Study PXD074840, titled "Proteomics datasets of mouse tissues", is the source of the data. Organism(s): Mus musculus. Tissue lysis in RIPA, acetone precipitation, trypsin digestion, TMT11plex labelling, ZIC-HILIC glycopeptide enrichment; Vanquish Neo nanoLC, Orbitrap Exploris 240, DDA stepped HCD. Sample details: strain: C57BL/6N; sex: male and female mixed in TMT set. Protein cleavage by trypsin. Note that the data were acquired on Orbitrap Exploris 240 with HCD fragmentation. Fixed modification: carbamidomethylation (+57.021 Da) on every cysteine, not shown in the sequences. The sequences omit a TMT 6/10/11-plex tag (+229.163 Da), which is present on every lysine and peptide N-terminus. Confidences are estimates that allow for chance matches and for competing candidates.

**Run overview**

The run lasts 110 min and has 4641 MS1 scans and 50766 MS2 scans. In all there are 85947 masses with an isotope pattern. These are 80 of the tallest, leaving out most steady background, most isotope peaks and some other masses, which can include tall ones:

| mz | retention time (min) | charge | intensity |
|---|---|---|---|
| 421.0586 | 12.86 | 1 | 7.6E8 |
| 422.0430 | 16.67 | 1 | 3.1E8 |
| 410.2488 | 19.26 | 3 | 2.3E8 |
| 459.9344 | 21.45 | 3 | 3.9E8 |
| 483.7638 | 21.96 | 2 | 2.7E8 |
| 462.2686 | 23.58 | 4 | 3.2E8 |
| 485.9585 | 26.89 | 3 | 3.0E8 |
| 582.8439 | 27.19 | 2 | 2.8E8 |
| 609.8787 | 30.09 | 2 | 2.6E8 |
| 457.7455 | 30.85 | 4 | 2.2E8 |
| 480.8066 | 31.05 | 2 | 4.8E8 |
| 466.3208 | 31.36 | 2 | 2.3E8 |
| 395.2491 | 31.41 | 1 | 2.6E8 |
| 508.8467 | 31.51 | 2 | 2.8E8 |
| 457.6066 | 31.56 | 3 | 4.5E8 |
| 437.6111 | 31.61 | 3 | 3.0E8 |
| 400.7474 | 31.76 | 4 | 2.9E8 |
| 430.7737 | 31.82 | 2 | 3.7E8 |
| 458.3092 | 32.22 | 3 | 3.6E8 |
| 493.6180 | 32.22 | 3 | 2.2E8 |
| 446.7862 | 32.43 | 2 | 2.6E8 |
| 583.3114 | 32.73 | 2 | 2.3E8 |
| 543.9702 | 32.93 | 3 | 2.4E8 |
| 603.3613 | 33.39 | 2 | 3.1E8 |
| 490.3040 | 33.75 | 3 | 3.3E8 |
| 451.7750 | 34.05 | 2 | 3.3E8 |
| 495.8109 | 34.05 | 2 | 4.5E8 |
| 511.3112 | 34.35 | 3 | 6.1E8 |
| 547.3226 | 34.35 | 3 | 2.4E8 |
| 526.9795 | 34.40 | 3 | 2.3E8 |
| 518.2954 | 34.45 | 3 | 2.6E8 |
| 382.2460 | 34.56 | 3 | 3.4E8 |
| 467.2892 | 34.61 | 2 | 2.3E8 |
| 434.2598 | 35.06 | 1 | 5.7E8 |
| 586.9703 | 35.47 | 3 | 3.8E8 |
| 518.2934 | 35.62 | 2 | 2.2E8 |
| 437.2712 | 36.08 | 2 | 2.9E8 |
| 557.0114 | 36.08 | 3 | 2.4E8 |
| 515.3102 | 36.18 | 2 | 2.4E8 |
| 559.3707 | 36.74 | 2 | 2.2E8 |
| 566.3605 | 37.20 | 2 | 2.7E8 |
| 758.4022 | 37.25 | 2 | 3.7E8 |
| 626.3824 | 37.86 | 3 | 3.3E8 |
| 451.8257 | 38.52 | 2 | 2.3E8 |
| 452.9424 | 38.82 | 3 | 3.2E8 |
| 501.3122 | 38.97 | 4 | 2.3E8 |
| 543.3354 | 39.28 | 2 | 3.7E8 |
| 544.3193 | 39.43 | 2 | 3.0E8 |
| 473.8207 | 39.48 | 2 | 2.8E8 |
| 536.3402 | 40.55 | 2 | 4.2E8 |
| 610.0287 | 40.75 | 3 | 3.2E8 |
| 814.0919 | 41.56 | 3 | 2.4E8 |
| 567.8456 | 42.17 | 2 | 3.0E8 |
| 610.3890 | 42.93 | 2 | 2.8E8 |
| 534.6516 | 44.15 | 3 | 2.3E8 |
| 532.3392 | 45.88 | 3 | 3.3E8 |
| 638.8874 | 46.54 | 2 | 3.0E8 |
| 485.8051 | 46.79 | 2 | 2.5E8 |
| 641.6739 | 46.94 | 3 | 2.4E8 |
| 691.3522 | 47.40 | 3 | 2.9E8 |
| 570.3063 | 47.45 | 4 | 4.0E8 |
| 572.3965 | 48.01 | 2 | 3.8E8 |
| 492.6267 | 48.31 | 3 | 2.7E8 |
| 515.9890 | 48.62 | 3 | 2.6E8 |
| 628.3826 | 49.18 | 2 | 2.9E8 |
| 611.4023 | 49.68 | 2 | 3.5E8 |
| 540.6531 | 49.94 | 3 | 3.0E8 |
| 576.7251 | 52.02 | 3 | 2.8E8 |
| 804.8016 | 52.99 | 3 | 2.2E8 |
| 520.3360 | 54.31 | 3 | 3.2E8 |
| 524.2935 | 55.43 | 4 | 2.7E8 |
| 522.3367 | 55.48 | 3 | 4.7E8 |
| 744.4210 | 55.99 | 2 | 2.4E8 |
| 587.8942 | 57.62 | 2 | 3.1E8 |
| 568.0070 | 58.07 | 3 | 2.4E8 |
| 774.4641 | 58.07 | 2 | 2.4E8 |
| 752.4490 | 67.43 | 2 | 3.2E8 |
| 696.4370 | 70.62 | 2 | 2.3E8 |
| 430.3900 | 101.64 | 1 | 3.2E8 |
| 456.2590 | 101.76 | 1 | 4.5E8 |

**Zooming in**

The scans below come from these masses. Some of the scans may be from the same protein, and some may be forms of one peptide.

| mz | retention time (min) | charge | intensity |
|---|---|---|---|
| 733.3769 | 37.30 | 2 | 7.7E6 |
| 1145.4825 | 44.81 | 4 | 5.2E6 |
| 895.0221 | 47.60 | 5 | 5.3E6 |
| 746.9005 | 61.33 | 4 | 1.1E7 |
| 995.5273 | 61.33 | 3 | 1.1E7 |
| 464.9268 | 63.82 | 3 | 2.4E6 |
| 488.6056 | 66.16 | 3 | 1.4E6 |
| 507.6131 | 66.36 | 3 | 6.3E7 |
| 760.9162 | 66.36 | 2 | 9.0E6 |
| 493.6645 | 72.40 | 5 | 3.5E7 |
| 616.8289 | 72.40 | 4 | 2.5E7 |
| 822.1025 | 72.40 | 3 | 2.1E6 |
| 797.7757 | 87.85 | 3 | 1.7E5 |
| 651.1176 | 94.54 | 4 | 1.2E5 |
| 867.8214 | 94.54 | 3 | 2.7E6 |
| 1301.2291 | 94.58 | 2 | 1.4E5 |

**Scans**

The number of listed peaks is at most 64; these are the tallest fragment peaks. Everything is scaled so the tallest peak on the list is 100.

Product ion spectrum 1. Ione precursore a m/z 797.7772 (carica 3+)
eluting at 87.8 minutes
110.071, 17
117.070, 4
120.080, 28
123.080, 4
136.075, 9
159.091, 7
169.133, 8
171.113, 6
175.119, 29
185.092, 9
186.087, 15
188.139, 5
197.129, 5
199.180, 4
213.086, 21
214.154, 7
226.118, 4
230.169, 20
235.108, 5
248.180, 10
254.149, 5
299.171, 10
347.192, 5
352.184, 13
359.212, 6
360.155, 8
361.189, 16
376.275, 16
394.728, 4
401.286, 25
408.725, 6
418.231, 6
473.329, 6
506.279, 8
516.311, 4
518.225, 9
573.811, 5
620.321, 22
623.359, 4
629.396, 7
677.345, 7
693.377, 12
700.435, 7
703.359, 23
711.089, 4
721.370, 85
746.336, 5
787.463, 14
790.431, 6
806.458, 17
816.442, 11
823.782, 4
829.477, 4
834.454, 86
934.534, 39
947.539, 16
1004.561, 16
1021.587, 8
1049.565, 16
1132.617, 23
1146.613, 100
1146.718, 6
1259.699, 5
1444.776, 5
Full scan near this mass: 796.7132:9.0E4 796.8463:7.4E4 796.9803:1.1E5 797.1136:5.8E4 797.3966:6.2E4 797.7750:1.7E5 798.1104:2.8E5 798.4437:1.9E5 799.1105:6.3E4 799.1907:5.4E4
Labelled peaks: 1146.613: y10, 834.454: b5, 721.370: b4, 934.534: y8, 175.119: y1, 120.080: immonium F, 401.286: y3, 703.359: b4-H2O, 1132.617: b8, 620.321: b3, 213.086: internal PD, 230.169: cleaved tag, 806.458: a5, 1049.565: y9, 1004.561: b7, 947.539: b6, 186.087: internal GQ, 787.463: y7, 693.377: a4, 816.442: b5-H2O, 299.171: internal IGQ, 185.092: internal PD-CO, 518.225: internal PDFSA, 360.155: internal PDF, 506.279: b2, 700.435: y6, 629.396: y5, 171.113: internal IG, 359.212: b1, 573.811: y10^2, 1444.776: y13, 235.108: internal FS, 1259.699: y11, 516.311: y4
First choice: EFNTIIGQLPDFSAIDLIR
Match probability: 0.99
Other contenders: n/a
From: Meprin A subunit alpha (Mep1a, P28825)

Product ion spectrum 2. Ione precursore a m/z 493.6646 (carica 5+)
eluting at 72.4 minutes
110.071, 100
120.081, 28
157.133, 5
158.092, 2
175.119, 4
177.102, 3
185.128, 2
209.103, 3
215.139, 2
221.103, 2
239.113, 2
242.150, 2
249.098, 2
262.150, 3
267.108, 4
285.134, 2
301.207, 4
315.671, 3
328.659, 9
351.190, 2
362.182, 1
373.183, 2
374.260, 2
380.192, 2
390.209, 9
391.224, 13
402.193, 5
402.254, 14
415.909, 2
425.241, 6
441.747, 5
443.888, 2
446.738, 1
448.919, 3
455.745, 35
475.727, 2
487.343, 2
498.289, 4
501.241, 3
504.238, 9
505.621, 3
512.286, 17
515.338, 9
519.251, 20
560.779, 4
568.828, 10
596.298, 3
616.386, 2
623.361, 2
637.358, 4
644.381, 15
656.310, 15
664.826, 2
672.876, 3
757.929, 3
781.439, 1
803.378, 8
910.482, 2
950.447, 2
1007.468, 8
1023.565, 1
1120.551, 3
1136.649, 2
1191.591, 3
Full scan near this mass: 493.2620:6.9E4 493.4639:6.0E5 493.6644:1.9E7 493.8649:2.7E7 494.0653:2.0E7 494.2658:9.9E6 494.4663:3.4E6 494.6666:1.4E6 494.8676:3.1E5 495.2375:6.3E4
Labelled peaks: 110.071: immonium H, 455.745: b6^2, 120.081: immonium F, 519.251: y4, 512.286: b7^2, 656.310: y5, 644.381: b4, 402.254: b2, 391.224: b5^2, 568.828: b8^2, 328.659: y5^2, 504.238: y8^2, 515.338: b3, 390.209: y3, 803.378: y6, 1007.468: y8, 425.241: b9^3, 157.133: internal AL-CO, 402.193: y6^2, 267.108: internal EH, 560.779: y9^2, 637.358: b9^2, 175.119: y1, 301.207: b1, 757.929: b12^2, 596.298: y10^2, 1120.551: y9, 672.876: b10^2, 262.150: y2, 209.103: internal HA, 505.621: b12^3, 1191.591: y10, 501.241: y4-H2O, 448.919: b10^3, 380.192: internal IEH, 374.260: a2, 664.826: y11^2, 215.139: internal TI, 487.343: a3, 910.482: b6, 285.134: internal FH, 950.447: y7, 1136.649: b8, 242.150: internal ALG, 616.386: a4, 249.098: internal EH-H2O, 373.183: y3-NH3, 185.128: internal AL, 475.727: y7^2, 158.092: y1-NH3, 239.113: internal EH-CO, 446.738: b6-H2O^2, 1023.565: b7, 362.182: internal IEH-H2O, 781.439: b5
First choice: ATIEHEILHALGFFHEQSR
Match probability: 0.99
Other contenders: n/a
From: Meprin A subunit alpha (Mep1a, P28825)

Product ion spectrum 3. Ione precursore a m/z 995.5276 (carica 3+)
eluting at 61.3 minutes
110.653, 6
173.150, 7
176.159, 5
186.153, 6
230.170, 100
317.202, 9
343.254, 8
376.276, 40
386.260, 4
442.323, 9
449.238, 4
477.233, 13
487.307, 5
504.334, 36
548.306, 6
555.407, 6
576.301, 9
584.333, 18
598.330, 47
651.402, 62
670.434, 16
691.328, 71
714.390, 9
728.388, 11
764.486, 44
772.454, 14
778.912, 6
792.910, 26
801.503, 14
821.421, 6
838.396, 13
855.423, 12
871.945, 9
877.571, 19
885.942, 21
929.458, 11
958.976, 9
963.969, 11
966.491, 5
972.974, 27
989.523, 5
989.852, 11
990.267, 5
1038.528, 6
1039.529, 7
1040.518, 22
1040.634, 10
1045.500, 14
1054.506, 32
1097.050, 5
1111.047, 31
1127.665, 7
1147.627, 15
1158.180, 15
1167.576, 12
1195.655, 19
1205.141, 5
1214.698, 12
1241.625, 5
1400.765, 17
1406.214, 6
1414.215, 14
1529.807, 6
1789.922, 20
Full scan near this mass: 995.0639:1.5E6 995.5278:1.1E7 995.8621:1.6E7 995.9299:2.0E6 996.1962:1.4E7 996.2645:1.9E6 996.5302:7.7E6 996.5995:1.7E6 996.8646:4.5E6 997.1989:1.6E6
Labelled peaks: 230.170: cleaved tag, 691.328: b4, 651.402: y3, 598.330: b6^2, 764.486: y4, 376.276: y1, 504.334: y2, 1054.506: b14^2, 1111.047: b15^2, 972.974: b13^2, 792.910: b9^2, 885.942: b11^2, 1789.922: y13, 1195.655: b6, 877.571: y5, 1400.765: y10, 1147.627: y15^2, 1045.500: b14-H2O^2, 838.396: b5, 477.233: b2, 1214.698: y8, 989.852: precursor-NH3^3, 929.458: b12^2, 728.388: b8^2, 963.969: b13-H2O^2, 1040.634: y6, 317.202: b1, 576.301: b3, 1127.665: y7, 1529.807: y11, 821.421: b10^2, 548.306: a3, 989.523: precursor-H2O^3, 1205.141: y16^2, 487.307: y2-NH3, 449.238: a2
First choice: SCVDFKPYEGESSYIIFQK
Match probability: 0.99
Other contenders: n/a
From: Meprin A subunit alpha (Mep1a, P28825)

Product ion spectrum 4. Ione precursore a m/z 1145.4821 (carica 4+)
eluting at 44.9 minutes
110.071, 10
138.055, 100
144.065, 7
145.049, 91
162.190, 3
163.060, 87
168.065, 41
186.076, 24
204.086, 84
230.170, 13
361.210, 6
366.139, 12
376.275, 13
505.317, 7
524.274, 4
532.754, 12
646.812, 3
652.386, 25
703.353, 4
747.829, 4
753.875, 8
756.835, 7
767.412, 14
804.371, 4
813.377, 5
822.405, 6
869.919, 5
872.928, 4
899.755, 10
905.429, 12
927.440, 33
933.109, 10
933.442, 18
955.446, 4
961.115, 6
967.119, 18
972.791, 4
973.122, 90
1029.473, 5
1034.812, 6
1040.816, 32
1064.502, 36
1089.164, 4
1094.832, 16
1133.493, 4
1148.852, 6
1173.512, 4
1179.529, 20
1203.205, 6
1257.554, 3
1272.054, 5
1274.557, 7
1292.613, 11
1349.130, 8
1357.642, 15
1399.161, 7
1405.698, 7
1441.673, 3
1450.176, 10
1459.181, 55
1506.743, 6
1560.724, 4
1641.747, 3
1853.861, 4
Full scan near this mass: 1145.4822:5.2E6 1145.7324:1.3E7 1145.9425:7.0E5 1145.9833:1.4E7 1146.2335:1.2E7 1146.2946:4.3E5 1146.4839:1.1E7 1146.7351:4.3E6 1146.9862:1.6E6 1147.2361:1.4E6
Labelled peaks: 138.055: HexNAc fragment oxonium, 973.122: Y1^3, 204.086: HexNAc oxonium, 1459.181: Y1^2, 168.065: HexNAc-2H2O oxonium, 1064.502: y6, 927.440: y5, 1040.816: Y2^3, 652.386: y3, 186.076: HexNAc-H2O oxonium, 1179.529: y7, 1094.832: Y3^3, 1357.642: Y0^2, 767.412: y4, 230.170: cleaved tag, 376.275: y1, 366.139: HexHexNAc oxonium, 532.754: y6^2, 905.429: Y0^3, 1292.613: y8, 110.071: immonium H, 753.875: y10^2, 1405.698: y9, 505.317: y2, 144.065: HexNAc fragment oxonium, 1506.743: y10, 361.210: b1, 1148.852: Y4^3, 822.405: y11^2, 703.353: y9^2, 1560.724: Y2^2, 872.928: y12^2, 524.274: b2, 646.812: y8^2, 1641.747: Y3^2
First choice: MYN[+1864.6342]CTATHTLLDHCDFEK
Match probability: 0.90
Other contenders: n/a
From: Meprin A subunit alpha (Mep1a, P28825)

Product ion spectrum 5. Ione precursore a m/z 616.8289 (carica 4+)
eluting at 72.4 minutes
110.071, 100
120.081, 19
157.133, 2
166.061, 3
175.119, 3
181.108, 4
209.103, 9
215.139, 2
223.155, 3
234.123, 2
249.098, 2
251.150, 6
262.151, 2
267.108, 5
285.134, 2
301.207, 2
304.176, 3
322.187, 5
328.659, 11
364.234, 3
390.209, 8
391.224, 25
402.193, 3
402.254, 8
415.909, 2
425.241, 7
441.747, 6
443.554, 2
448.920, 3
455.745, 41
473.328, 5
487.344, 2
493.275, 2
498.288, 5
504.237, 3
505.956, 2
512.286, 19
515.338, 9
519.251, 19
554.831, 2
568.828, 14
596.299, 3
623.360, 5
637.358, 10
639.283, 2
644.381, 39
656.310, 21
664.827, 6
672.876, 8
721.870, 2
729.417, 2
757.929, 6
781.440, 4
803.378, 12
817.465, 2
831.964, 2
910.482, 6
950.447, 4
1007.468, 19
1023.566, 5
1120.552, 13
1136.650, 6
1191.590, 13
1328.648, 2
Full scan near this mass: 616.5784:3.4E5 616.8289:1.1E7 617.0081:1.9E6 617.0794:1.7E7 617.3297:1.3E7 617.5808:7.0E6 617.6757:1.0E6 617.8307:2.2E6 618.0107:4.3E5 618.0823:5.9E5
Same neutral mass as scan 2, in a different charge state and at about the same time. Recurring here: scan 2's y6^2, y7, y8, y8^2, y9, y10, y10^2 and y11^2.
Labelled peaks: 110.071: immonium H, 455.745: b6^2, 644.381: b4, 391.224: b5^2, 656.310: y5, 519.251: y4, 120.081: immonium F, 1007.468: y8, 512.286: b7^2, 568.828: b8^2, 1120.552: y9, 1191.590: y10, 803.378: y6, 328.659: y5^2, 637.358: b9^2, 209.103: internal HA, 515.338: b3, 672.876: b10^2, 390.209: y3, 402.254: b2, 425.241: b9^3, 664.827: y11^2, 910.482: b6, 757.929: b12^2, 1136.650: b8, 251.150: internal LH, 322.187: internal LHA, 267.108: internal EH, 1023.566: b7, 781.440: b5, 181.108: internal HA-CO, 950.447: y7, 504.237: y8^2, 175.119: y1, 596.299: y10^2, 402.193: y6^2, 448.920: b10^3, 223.155: internal LH-CO, 364.234: internal ILH, 639.283: y5-NH3, 729.417: b11^2, 1328.648: y11, 487.344: a3, 249.098: internal EH-H2O, 285.134: internal FH, 493.275: internal HEIL, 301.207: b1, 215.139: internal TI, 443.554: y11^3, 262.151: y2
First choice: ATIEHEILHALGFFHEQSR
Match probability: 0.99
Other contenders: n/a
From: Meprin A subunit alpha (Mep1a, P28825)

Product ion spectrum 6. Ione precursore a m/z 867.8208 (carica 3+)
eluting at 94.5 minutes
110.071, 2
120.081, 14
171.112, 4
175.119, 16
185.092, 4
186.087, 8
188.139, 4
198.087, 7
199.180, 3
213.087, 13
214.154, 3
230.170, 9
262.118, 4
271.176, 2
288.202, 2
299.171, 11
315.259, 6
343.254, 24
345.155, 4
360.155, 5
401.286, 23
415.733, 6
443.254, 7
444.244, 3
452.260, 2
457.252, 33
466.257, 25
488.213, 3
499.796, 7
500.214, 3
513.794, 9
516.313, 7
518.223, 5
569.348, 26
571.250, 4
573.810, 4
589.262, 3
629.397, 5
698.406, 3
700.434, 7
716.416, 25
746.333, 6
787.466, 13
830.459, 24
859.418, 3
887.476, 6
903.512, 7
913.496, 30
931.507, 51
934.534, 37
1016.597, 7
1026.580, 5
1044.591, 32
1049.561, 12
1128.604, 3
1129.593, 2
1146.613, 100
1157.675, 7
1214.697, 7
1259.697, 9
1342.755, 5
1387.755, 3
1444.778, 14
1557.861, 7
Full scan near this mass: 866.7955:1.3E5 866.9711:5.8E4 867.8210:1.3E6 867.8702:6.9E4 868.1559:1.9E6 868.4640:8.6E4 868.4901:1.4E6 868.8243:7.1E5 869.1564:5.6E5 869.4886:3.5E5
Compared with scan 1, the neutral mass is about 210.13 Da heavier. Recurring here: scan 1's y6, y7, y8, y9, y10, y10^2, y11 and y13. Shifted by that mass: scan 1's b1 to 569.348 (b3 here), b2 to 716.416 (b4 here), b3 to 830.459 (b5 here), b4 to 931.507 (b6 here), b5 to 1044.591 (b7 here).
Labelled peaks: 1146.613: y10, 931.507: b6, 934.534: y8, 1044.591: b7, 913.496: b6-H2O, 569.348: b3, 716.416: b4, 343.254: b1, 830.459: b5, 401.286: y3, 175.119: y1, 120.081: immonium F, 1444.778: y13, 213.087: internal PD, 787.466: y7, 1049.561: y9, 299.171: internal IGQ, 1259.697: y11, 230.170: cleaved tag, 186.087: internal GQ, 1557.861: y14, 1157.675: b8, 1214.697: b9, 700.434: y6, 1016.597: a7, 903.512: a6, 516.313: y4, 315.259: a1, 1342.755: b10, 518.223: internal PDFSA, 1026.580: b7-H2O, 360.155: internal PDF, 629.397: y5, 171.112: internal IG, 185.092: internal PD-CO, 262.118: internal FN, 573.810: y10^2, 488.213: internal PEFN, 1128.604: y10-H2O, 698.406: b4-H2O, 1387.755: y12, 589.262: internal PEFNT, 288.202: y2, 1129.593: y10-NH3, 271.176: y2-NH3
First choice: IPEFNTIIGQLPDFSAIDLIR
Match probability: 0.99
Other contenders: n/a
From: Meprin A subunit alpha (Mep1a, P28825)

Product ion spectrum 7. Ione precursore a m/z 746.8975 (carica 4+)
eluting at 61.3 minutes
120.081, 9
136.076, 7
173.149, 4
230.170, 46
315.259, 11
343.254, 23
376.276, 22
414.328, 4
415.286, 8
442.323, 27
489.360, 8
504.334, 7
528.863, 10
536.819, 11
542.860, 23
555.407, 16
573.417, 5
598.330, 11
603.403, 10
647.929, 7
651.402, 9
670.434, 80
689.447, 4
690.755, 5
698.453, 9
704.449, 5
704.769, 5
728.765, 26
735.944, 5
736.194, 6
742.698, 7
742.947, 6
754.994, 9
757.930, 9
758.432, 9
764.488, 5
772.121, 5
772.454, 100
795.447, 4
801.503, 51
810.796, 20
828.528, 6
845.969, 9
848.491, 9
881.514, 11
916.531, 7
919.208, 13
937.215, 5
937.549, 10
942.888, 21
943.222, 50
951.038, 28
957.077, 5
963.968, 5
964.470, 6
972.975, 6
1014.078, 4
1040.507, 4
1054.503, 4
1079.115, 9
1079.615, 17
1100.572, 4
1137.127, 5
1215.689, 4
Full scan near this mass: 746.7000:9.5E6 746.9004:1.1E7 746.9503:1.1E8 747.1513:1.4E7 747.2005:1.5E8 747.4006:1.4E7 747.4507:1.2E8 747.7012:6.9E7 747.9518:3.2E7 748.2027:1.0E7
The same neutral mass as scan 3, in a different charge state and at about the same time. Shared peaks include that scan's b6^2, b13^2, b14^2, y1, y2, y3 and y4.
Labelled peaks: 230.170: cleaved tag, 376.276: y1, 598.330: b6^2, 120.081: immonium F, 651.402: y3, 504.334: y2, 136.076: immonium Y, 972.975: b13^2, 964.470: b13-H2O^2 iso1, 764.488: y4, 963.968: b13-H2O^2, 1054.503: b14^2
First choice: SCVDFKPYEGESSYIIFQK
Match probability: 0.90
Other contenders: n/a
From: Meprin A subunit alpha (Mep1a, P28825)
Likely also present: LVINGKPITIFQERDPTNIK, 4+, precursor 746.70. Ions: 442.323: b2, 489.360: y2, 555.407: b3, 603.403: y3, 704.449: y4, 801.503: y5, 916.531: y6

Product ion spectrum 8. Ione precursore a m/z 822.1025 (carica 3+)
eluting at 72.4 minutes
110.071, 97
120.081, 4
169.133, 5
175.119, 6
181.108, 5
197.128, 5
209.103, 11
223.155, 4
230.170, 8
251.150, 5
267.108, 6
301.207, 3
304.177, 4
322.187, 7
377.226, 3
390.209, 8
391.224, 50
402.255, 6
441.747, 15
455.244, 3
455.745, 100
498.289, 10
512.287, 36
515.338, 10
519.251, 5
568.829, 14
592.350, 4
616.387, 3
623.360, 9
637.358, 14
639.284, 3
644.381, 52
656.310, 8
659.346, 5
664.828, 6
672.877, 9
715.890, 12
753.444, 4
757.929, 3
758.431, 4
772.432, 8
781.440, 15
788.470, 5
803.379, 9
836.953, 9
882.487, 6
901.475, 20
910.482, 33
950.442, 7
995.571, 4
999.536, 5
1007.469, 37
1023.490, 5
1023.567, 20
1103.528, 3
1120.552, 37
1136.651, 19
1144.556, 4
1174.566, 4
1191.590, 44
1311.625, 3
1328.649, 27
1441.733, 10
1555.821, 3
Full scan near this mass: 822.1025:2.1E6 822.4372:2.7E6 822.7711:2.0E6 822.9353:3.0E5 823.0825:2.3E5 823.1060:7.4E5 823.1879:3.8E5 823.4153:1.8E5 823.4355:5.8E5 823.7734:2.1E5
The same neutral mass as scan 5, in a different charge state and at about the same time. Recurring here: that scan's y5, y6, y7, y8, y9, y10, y11 and y11^2.
Labelled peaks: 455.745: b6^2, 110.071: immonium H, 644.381: b4, 391.224: b5^2, 1191.590: y10, 1120.552: y9, 1007.469: y8, 512.287: b7^2, 910.482: b6, 1328.649: y11, 1023.567: b7, 1136.651: b8, 781.440: b5, 568.829: b8^2, 637.358: b9^2, 209.103: internal HA, 1441.733: y12, 515.338: b3, 803.379: y6, 672.877: b10^2, 390.209: y3, 230.170: cleaved tag, 656.310: y5, 950.442: y7, 322.187: internal LHA, 267.108: internal EH, 882.487: a6, 664.828: y11^2, 402.255: b2, 175.119: y1, 181.108: internal HA-CO, 519.251: y4, 251.150: internal LH, 120.081: immonium F, 995.571: a7, 223.155: internal LH-CO, 758.431: b12^2 iso1, 1174.566: y10-NH3, 753.444: a5, 301.207: b1, 616.387: a4, 757.929: b12^2, 1103.528: y9-NH3, 639.284: y5-NH3, 1311.625: y11-NH3
First choice: ATIEHEILHALGFFHEQSR
Match probability: 0.99
Other contenders: n/a
From: Meprin A subunit alpha (Mep1a, P28825)

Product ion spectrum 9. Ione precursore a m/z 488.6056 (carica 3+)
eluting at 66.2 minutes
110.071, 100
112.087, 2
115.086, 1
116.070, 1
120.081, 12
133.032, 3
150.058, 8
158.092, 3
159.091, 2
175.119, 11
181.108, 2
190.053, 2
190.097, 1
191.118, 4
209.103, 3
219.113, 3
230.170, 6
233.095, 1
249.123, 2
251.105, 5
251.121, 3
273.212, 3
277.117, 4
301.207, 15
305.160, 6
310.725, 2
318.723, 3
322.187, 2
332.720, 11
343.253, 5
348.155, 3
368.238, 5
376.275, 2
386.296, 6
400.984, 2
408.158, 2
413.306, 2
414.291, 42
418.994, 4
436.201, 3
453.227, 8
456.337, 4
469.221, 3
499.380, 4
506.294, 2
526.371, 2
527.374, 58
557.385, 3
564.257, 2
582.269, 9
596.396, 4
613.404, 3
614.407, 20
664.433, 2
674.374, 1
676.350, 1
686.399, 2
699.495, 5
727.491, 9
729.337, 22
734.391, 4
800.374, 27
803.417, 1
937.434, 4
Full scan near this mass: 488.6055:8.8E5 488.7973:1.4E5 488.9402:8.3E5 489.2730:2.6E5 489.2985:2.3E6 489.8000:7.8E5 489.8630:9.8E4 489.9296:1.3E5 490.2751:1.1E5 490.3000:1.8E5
Labelled peaks: 110.071: immonium H, 527.374: b3, 414.291: b2, 800.374: y6, 729.337: y5, 301.207: b1, 120.081: immonium F, 332.720: b4^2, 175.119: y1, 582.269: y4, 453.227: y3, 386.296: a2, 230.170: cleaved tag, 305.160: y2-NH3, 368.238: b5^2, 499.380: a3, 937.434: y7, 191.118: internal AF-CO, 277.117: internal FE, 219.113: internal AF, 348.155: internal AFE, 273.212: a1, 436.201: y3-NH3, 469.221: y7^2, 209.103: internal HA, 158.092: y1-NH3, 181.108: internal HA-CO, 322.187: y2, 506.294: b7^2, 664.433: b4, 408.158: internal FEM, 564.257: y4-H2O, 249.123: internal FE-CO, 112.087: immonium R-NH3
First choice: AILHAFEMFR
Match probability: 0.99
Other contenders: n/a
From: Meprin A subunit alpha (Mep1a, P28825)

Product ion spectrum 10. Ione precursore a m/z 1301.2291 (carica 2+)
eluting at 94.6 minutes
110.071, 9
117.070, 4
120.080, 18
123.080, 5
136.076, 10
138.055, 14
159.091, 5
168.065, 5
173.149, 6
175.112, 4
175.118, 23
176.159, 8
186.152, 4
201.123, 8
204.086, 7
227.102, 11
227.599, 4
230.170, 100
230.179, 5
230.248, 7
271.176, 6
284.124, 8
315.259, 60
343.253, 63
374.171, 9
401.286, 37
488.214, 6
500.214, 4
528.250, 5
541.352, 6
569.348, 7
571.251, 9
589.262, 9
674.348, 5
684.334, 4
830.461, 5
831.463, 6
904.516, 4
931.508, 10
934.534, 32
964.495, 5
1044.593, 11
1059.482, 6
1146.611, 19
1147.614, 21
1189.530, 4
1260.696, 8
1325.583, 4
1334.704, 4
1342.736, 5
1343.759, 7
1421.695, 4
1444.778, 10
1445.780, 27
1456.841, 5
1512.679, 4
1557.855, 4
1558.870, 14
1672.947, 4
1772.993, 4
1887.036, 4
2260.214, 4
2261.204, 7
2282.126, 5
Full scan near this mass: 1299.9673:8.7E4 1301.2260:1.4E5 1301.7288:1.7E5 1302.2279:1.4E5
The same neutral mass as scan 6, in a different charge state and at about the same time. Shared peaks include that scan's b6, b7, y1, y3, y8, y10, y13 and y14.
Labelled peaks: 230.170: cleaved tag, 343.253: b1, 315.259: a1, 401.286: y3, 934.534: y8, 175.118: y1, 1147.614: y10 iso1, 1146.611: y10, 120.080: immonium F, 1044.593: b7, 227.102: internal PE, 1444.778: y13, 931.508: b6, 374.171: internal PEF, 589.262: internal PEFNT, 569.348: b3, 488.214: internal PEFN, 541.352: a3, 271.176: y2-NH3, 830.461: b5, 1557.855: y14
First choice: IPEFNTIIGQLPDFSAIDLIR
Match probability: 0.99
Other contenders: n/a
From: Meprin A subunit alpha (Mep1a, P28825)

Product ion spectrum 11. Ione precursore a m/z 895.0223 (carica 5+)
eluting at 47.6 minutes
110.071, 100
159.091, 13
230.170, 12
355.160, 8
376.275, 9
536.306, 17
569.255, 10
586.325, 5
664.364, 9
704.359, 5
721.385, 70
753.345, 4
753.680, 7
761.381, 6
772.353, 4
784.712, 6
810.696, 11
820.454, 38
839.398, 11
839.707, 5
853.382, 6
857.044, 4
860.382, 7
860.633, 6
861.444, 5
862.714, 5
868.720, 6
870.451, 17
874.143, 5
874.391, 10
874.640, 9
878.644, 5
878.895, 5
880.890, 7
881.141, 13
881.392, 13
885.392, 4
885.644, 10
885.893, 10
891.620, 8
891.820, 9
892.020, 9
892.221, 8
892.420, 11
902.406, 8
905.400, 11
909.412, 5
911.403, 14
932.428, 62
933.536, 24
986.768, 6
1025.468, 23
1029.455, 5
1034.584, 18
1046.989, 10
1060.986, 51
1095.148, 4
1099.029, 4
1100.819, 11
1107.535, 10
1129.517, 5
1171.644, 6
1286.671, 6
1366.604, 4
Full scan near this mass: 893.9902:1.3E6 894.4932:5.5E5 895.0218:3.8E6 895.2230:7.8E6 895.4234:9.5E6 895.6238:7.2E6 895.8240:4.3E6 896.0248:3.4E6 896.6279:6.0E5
Labelled peaks: 110.071: immonium H, 721.385: y4, 932.428: b15^2, 1060.986: b17^2, 820.454: y5, 933.536: y6, 1025.468: b16^2, 1034.584: y7, 536.306: y2, 870.451: y13^2, 911.403: b23^3, 159.091: immonium W, 230.170: cleaved tag, 839.398: b13^2, 810.696: b20^3, 892.420: b6, 1100.819: b28^3, 1107.535: y18^2, 569.255: internal PEQVD, 664.364: y3, 891.820: precursor-NH3^5 iso1, 376.275: y1, 892.020: precursor-NH3^5 iso2, 891.620: precursor-NH3^5, 892.221: precursor-NH3^5 iso3, 355.160: internal QPE, 753.680: b18^3 iso1, 1286.671: y9, 868.720: b22^3, 761.381: b5, 986.768: b25^3, 1171.644: y8, 586.325: y8^2, 704.359: b4, 861.444: y13-H2O^2, 839.707: b21^3, 1129.517: b18^2, 1029.455: b26^3, 753.345: b18^3, 1099.029: y18-NH3^2, 1366.604: b23^2, 772.353: b19^3
First choice: TNVCGMIQGTRDDADWAHGDSSQPEQVDHTLVGQCK
Match probability: 0.99
Other contenders: n/a
From: Meprin A subunit alpha (Mep1a, P28825)

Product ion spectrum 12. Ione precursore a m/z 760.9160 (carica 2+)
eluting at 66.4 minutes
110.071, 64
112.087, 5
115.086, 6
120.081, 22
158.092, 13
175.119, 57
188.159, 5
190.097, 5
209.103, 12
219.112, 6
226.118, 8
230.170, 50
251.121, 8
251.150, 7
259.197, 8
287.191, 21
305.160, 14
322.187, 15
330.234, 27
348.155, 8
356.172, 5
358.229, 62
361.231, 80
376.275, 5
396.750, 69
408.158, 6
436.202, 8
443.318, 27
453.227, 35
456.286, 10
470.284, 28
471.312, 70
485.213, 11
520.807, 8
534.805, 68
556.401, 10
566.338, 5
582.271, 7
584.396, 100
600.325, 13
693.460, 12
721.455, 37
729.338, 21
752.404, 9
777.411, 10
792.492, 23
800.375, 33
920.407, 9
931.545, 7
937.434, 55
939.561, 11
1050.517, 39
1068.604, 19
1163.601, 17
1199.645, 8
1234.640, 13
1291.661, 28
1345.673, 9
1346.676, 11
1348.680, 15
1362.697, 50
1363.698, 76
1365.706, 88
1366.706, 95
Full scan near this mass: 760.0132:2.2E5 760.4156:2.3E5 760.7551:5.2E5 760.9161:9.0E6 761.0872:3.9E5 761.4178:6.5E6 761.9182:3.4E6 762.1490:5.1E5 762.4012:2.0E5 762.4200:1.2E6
Against scan 9, this peptide measures about 57.02 Da heavier. Shared peaks include that scan's y1, y2, y3, y4, y5, y6 and y7. Shifted by that mass, divided by the ion's charge: that scan's b1 to 358.229 (b2 here), b2 to 471.312 (b3 here), b3 to 584.396 (b4 here), b4 to 721.455 (b5 here), b4^2 to 361.231 (b5^2 here).
Labelled peaks: 584.396: b4, 361.231: b5^2, 471.312: b3, 396.750: b6^2, 534.805: b8^2, 110.071: immonium H, 358.229: b2, 175.119: y1, 937.434: y7, 230.170: cleaved tag, 1050.517: y8, 721.455: b5, 453.227: y3, 800.375: y6, 470.284: b7^2, 443.318: a3, 330.234: a2, 792.492: b6, 120.081: immonium F, 287.191: b1, 729.338: y5, 1068.604: b8, 1163.601: y9, 322.187: y2, 305.160: y2-NH3, 600.325: b9^2, 1234.640: y10, 158.092: y1-NH3, 693.460: a5, 209.103: internal HA, 485.213: internal HAFE, 939.561: b7, 556.401: a4, 920.407: y7-NH3, 752.404: precursor-NH3^2, 348.155: internal AFE, 259.197: a1, 436.202: y3-NH3, 1199.645: b9, 582.271: y4, 251.150: internal LH, 408.158: internal FEM, 219.112: internal AF, 112.087: immonium R-NH3, 356.172: y5-H2O^2
First choice: GAILHAFEMFR
Match probability: 0.99
Other contenders: n/a
From: Meprin A subunit alpha (Mep1a, P28825)

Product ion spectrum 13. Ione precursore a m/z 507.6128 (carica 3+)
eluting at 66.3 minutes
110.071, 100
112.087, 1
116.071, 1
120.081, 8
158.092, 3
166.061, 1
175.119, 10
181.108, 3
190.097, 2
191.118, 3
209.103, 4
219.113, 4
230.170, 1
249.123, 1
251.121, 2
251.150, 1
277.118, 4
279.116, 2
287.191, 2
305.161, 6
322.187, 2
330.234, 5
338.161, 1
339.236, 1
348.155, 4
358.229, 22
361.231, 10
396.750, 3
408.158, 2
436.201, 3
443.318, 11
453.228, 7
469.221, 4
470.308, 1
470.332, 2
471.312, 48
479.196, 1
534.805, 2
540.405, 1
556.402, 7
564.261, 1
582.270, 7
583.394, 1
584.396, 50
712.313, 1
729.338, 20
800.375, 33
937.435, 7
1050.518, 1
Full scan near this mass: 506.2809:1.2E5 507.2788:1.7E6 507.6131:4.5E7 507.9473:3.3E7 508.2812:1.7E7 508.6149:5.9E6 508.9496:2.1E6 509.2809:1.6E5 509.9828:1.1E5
The same neutral mass as scan 12, at another charge and at about the same time. Shared peaks include scan 12's y1, y2, y3, y4, y5, y6, y7 and y8.
Labelled peaks: 110.071: immonium H, 584.396: b4, 471.312: b3, 800.375: y6, 358.229: b2, 729.338: y5, 443.318: a3, 175.119: y1, 361.231: b5^2, 120.081: immonium F, 453.228: y3, 937.435: y7, 582.270: y4, 556.402: a4, 305.161: y2-NH3, 330.234: a2, 348.155: internal AFE, 277.118: internal FE, 209.103: internal HA, 469.221: y7^2, 219.113: internal AF, 436.201: y3-NH3, 191.118: internal AF-CO, 396.750: b6^2, 181.108: internal HA-CO, 158.092: y1-NH3, 251.121: internal MF-CO, 534.805: b8^2, 287.191: b1, 279.116: internal MF, 322.187: y2, 408.158: internal FEM, 112.087: immonium R-NH3, 1050.518: y8, 230.170: cleaved tag, 249.123: internal FE-CO, 564.261: y4-H2O, 251.150: internal LH, 712.313: y5-NH3, 479.196: internal AFEM
First choice: GAILHAFEMFR
Match probability: 0.99
Other contenders: n/a
From: Meprin A subunit alpha (Mep1a, P28825)

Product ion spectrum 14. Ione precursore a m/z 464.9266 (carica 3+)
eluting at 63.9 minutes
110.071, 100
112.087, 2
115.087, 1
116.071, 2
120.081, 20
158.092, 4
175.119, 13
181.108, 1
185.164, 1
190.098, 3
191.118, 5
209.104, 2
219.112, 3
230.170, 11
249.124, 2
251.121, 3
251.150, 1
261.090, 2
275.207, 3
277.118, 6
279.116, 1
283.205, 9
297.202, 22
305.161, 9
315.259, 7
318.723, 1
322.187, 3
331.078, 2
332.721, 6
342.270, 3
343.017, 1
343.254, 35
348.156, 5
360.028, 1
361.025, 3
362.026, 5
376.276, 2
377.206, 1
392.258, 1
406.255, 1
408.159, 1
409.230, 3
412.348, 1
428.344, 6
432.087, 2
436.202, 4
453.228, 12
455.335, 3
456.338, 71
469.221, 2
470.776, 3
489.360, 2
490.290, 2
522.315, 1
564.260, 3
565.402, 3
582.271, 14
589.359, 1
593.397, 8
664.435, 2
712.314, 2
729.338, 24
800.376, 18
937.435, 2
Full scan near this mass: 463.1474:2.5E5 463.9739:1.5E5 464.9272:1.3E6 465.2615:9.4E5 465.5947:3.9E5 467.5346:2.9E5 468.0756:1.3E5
Against scan 9, this peptide measures about 71.04 Da lighter. The peaks in common include that scan's y1, y2, y3, y4, y5, y6, y7 and y7^2. Moved by the same mass, divided by the ion's charge: scan 9's b2 to 343.254 (b1 here), b3 to 456.338 (b2 here), b4 to 593.397 (b3 here), b4^2 to 297.202 (b3^2 here), b5^2 to 332.721 (b4^2 here).
Labelled peaks: 110.071: immonium H, 456.338: b2, 343.254: b1, 729.338: y5, 297.202: b3^2, 120.081: immonium F, 800.376: y6, 582.271: y4, 175.119: y1, 453.228: y3, 230.170: cleaved tag, 305.161: y2-NH3, 593.397: b3, 315.259: a1, 332.721: b4^2, 277.118: internal FE, 428.344: a2, 191.118: internal AF-CO, 348.156: internal AFE, 158.092: y1-NH3, 436.202: y3-NH3, 219.112: internal AF, 322.187: y2, 470.776: b6^2, 564.260: y4-H2O, 251.121: internal MF-CO, 565.402: a3, 249.124: internal FE-CO, 664.435: b4, 261.090: internal EM, 937.435: y7, 469.221: y7^2, 112.087: immonium R-NH3, 209.104: internal HA, 712.314: y5-NH3, 279.116: internal MF, 408.159: internal FEM, 251.150: internal LH, 181.108: internal HA-CO, 406.255: b5^2
First choice: ILHAFEMFR
Match probability: 0.99
Other contenders: n/a
From: Meprin A subunit alpha (Mep1a, P28825)

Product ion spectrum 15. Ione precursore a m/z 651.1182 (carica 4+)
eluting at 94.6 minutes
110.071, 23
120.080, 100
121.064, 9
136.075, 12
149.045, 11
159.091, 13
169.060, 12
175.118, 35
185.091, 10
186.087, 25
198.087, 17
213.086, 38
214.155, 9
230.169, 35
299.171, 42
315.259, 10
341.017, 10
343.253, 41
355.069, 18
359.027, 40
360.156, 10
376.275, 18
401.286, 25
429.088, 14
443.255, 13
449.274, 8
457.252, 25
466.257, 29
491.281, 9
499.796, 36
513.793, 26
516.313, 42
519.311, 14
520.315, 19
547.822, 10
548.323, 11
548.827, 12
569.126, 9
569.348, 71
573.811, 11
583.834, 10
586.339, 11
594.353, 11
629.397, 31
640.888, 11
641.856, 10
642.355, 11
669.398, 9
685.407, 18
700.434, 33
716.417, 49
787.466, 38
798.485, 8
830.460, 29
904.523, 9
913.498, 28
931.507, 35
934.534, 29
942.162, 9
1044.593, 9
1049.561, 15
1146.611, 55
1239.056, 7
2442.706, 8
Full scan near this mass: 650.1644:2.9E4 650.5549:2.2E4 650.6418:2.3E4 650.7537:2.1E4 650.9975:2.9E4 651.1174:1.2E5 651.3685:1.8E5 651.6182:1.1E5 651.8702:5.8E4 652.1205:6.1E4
The same neutral mass as scan 10, at another charge and at about the same time. Recurring here: scan 10's b3, b5, b6, b7, y1, y3, y8 and y10.
Labelled peaks: 120.080: immonium F, 569.348: b3, 1146.611: y10, 716.417: b4, 299.171: internal IGQ, 516.313: y4, 343.253: b1, 787.466: y7, 213.086: internal PD, 175.118: y1, 931.507: b6, 230.169: cleaved tag, 700.434: y6, 629.397: y5, 830.460: b5, 934.534: y8, 913.498: b6-H2O, 186.087: internal GQ, 401.286: y3, 1049.561: y9, 573.811: y10^2, 360.156: internal PDF, 315.259: a1, 185.091: internal PD-CO, 1044.593: b7
First choice: IPEFNTIIGQLPDFSAIDLIR
Match probability: 0.99
Other contenders: n/a
From: Meprin A subunit alpha (Mep1a, P28825)

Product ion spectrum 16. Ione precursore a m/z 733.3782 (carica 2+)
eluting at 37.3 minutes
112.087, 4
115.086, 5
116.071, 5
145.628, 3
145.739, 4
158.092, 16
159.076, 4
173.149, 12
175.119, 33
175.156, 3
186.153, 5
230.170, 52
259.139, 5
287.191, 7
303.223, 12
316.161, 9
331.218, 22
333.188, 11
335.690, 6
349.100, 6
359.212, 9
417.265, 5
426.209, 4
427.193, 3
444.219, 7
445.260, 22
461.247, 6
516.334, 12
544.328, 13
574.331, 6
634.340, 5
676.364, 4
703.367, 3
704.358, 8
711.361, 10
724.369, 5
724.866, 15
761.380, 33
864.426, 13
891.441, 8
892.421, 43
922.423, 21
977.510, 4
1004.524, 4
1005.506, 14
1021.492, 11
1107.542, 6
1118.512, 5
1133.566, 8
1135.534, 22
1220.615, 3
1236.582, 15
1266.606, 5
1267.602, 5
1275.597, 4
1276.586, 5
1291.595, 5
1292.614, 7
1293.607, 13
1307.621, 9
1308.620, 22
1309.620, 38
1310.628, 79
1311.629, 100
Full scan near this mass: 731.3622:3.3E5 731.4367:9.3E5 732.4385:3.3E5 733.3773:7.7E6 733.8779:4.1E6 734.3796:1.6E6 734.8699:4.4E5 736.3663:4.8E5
Against scan 11, this peptide measures about 3005.33 Da lighter. The peaks in common include that scan's b4, b5 and b6.
Labelled peaks: 230.170: cleaved tag, 892.421: b6, 175.119: y1, 761.380: b5, 1135.534: y10, 331.218: b1, 445.260: b2, 922.423: y8, 158.092: y1-NH3, 724.866: precursor-NH3^2, 1005.506: b7, 544.328: b3, 864.426: a6, 303.223: a1, 516.334: a3, 333.188: y3, 1021.492: y9, 316.161: y3-NH3, 1133.566: b8, 704.358: b4, 444.219: y4-NH3, 349.100: internal CGM, 461.247: y4, 574.331: y5, 259.139: y2-NH3, 724.369: precursor-H2O^2, 417.265: a2, 1118.512: y10-NH3, 676.364: a4, 112.087: immonium R-NH3, 977.510: a7, 159.076: internal GT
First choice: TNVCGMIQGTR
Match probability: 0.99
Other contenders: n/a
From: Meprin A subunit alpha (Mep1a, P28825)

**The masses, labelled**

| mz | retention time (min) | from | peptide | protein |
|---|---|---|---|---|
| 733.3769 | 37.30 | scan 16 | TNVCGMIQGTR | Mep1a |
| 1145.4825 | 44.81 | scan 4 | MYN[+1864.6342]CTATHTLLDHCDFEK | Mep1a |
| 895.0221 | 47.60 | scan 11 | TNVCGMIQGTRDDADWAHGDSSQPEQVDHTLVGQCK | Mep1a |
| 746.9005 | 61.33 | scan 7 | SCVDFKPYEGESSYIIFQK | Mep1a |
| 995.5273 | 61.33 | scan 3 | SCVDFKPYEGESSYIIFQK | Mep1a |
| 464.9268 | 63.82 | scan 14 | ILHAFEMFR | Mep1a |
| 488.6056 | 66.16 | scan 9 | AILHAFEMFR | Mep1a |
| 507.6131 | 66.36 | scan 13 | GAILHAFEMFR | Mep1a |
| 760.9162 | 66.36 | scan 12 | GAILHAFEMFR | Mep1a |
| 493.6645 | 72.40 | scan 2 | ATIEHEILHALGFFHEQSR | Mep1a |
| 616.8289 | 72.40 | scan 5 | ATIEHEILHALGFFHEQSR | Mep1a |
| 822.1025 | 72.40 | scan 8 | ATIEHEILHALGFFHEQSR | Mep1a |
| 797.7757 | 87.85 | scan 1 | EFNTIIGQLPDFSAIDLIR | Mep1a |
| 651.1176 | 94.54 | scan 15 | IPEFNTIIGQLPDFSAIDLIR | Mep1a |
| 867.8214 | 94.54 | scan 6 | IPEFNTIIGQLPDFSAIDLIR | Mep1a |
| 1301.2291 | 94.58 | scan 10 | IPEFNTIIGQLPDFSAIDLIR | Mep1a |

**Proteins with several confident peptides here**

- Scans 1, 2, 3, 4, 5, 6, 7, 8, 9, 10, 11, 12, 13, 14, 15 and 16: 10 peptides of Meprin A subunit alpha (Mep1a, P28825). These scans cover residues 92-102, 105-123, 150-168, 231-251 and 255-308 of its 747 residues.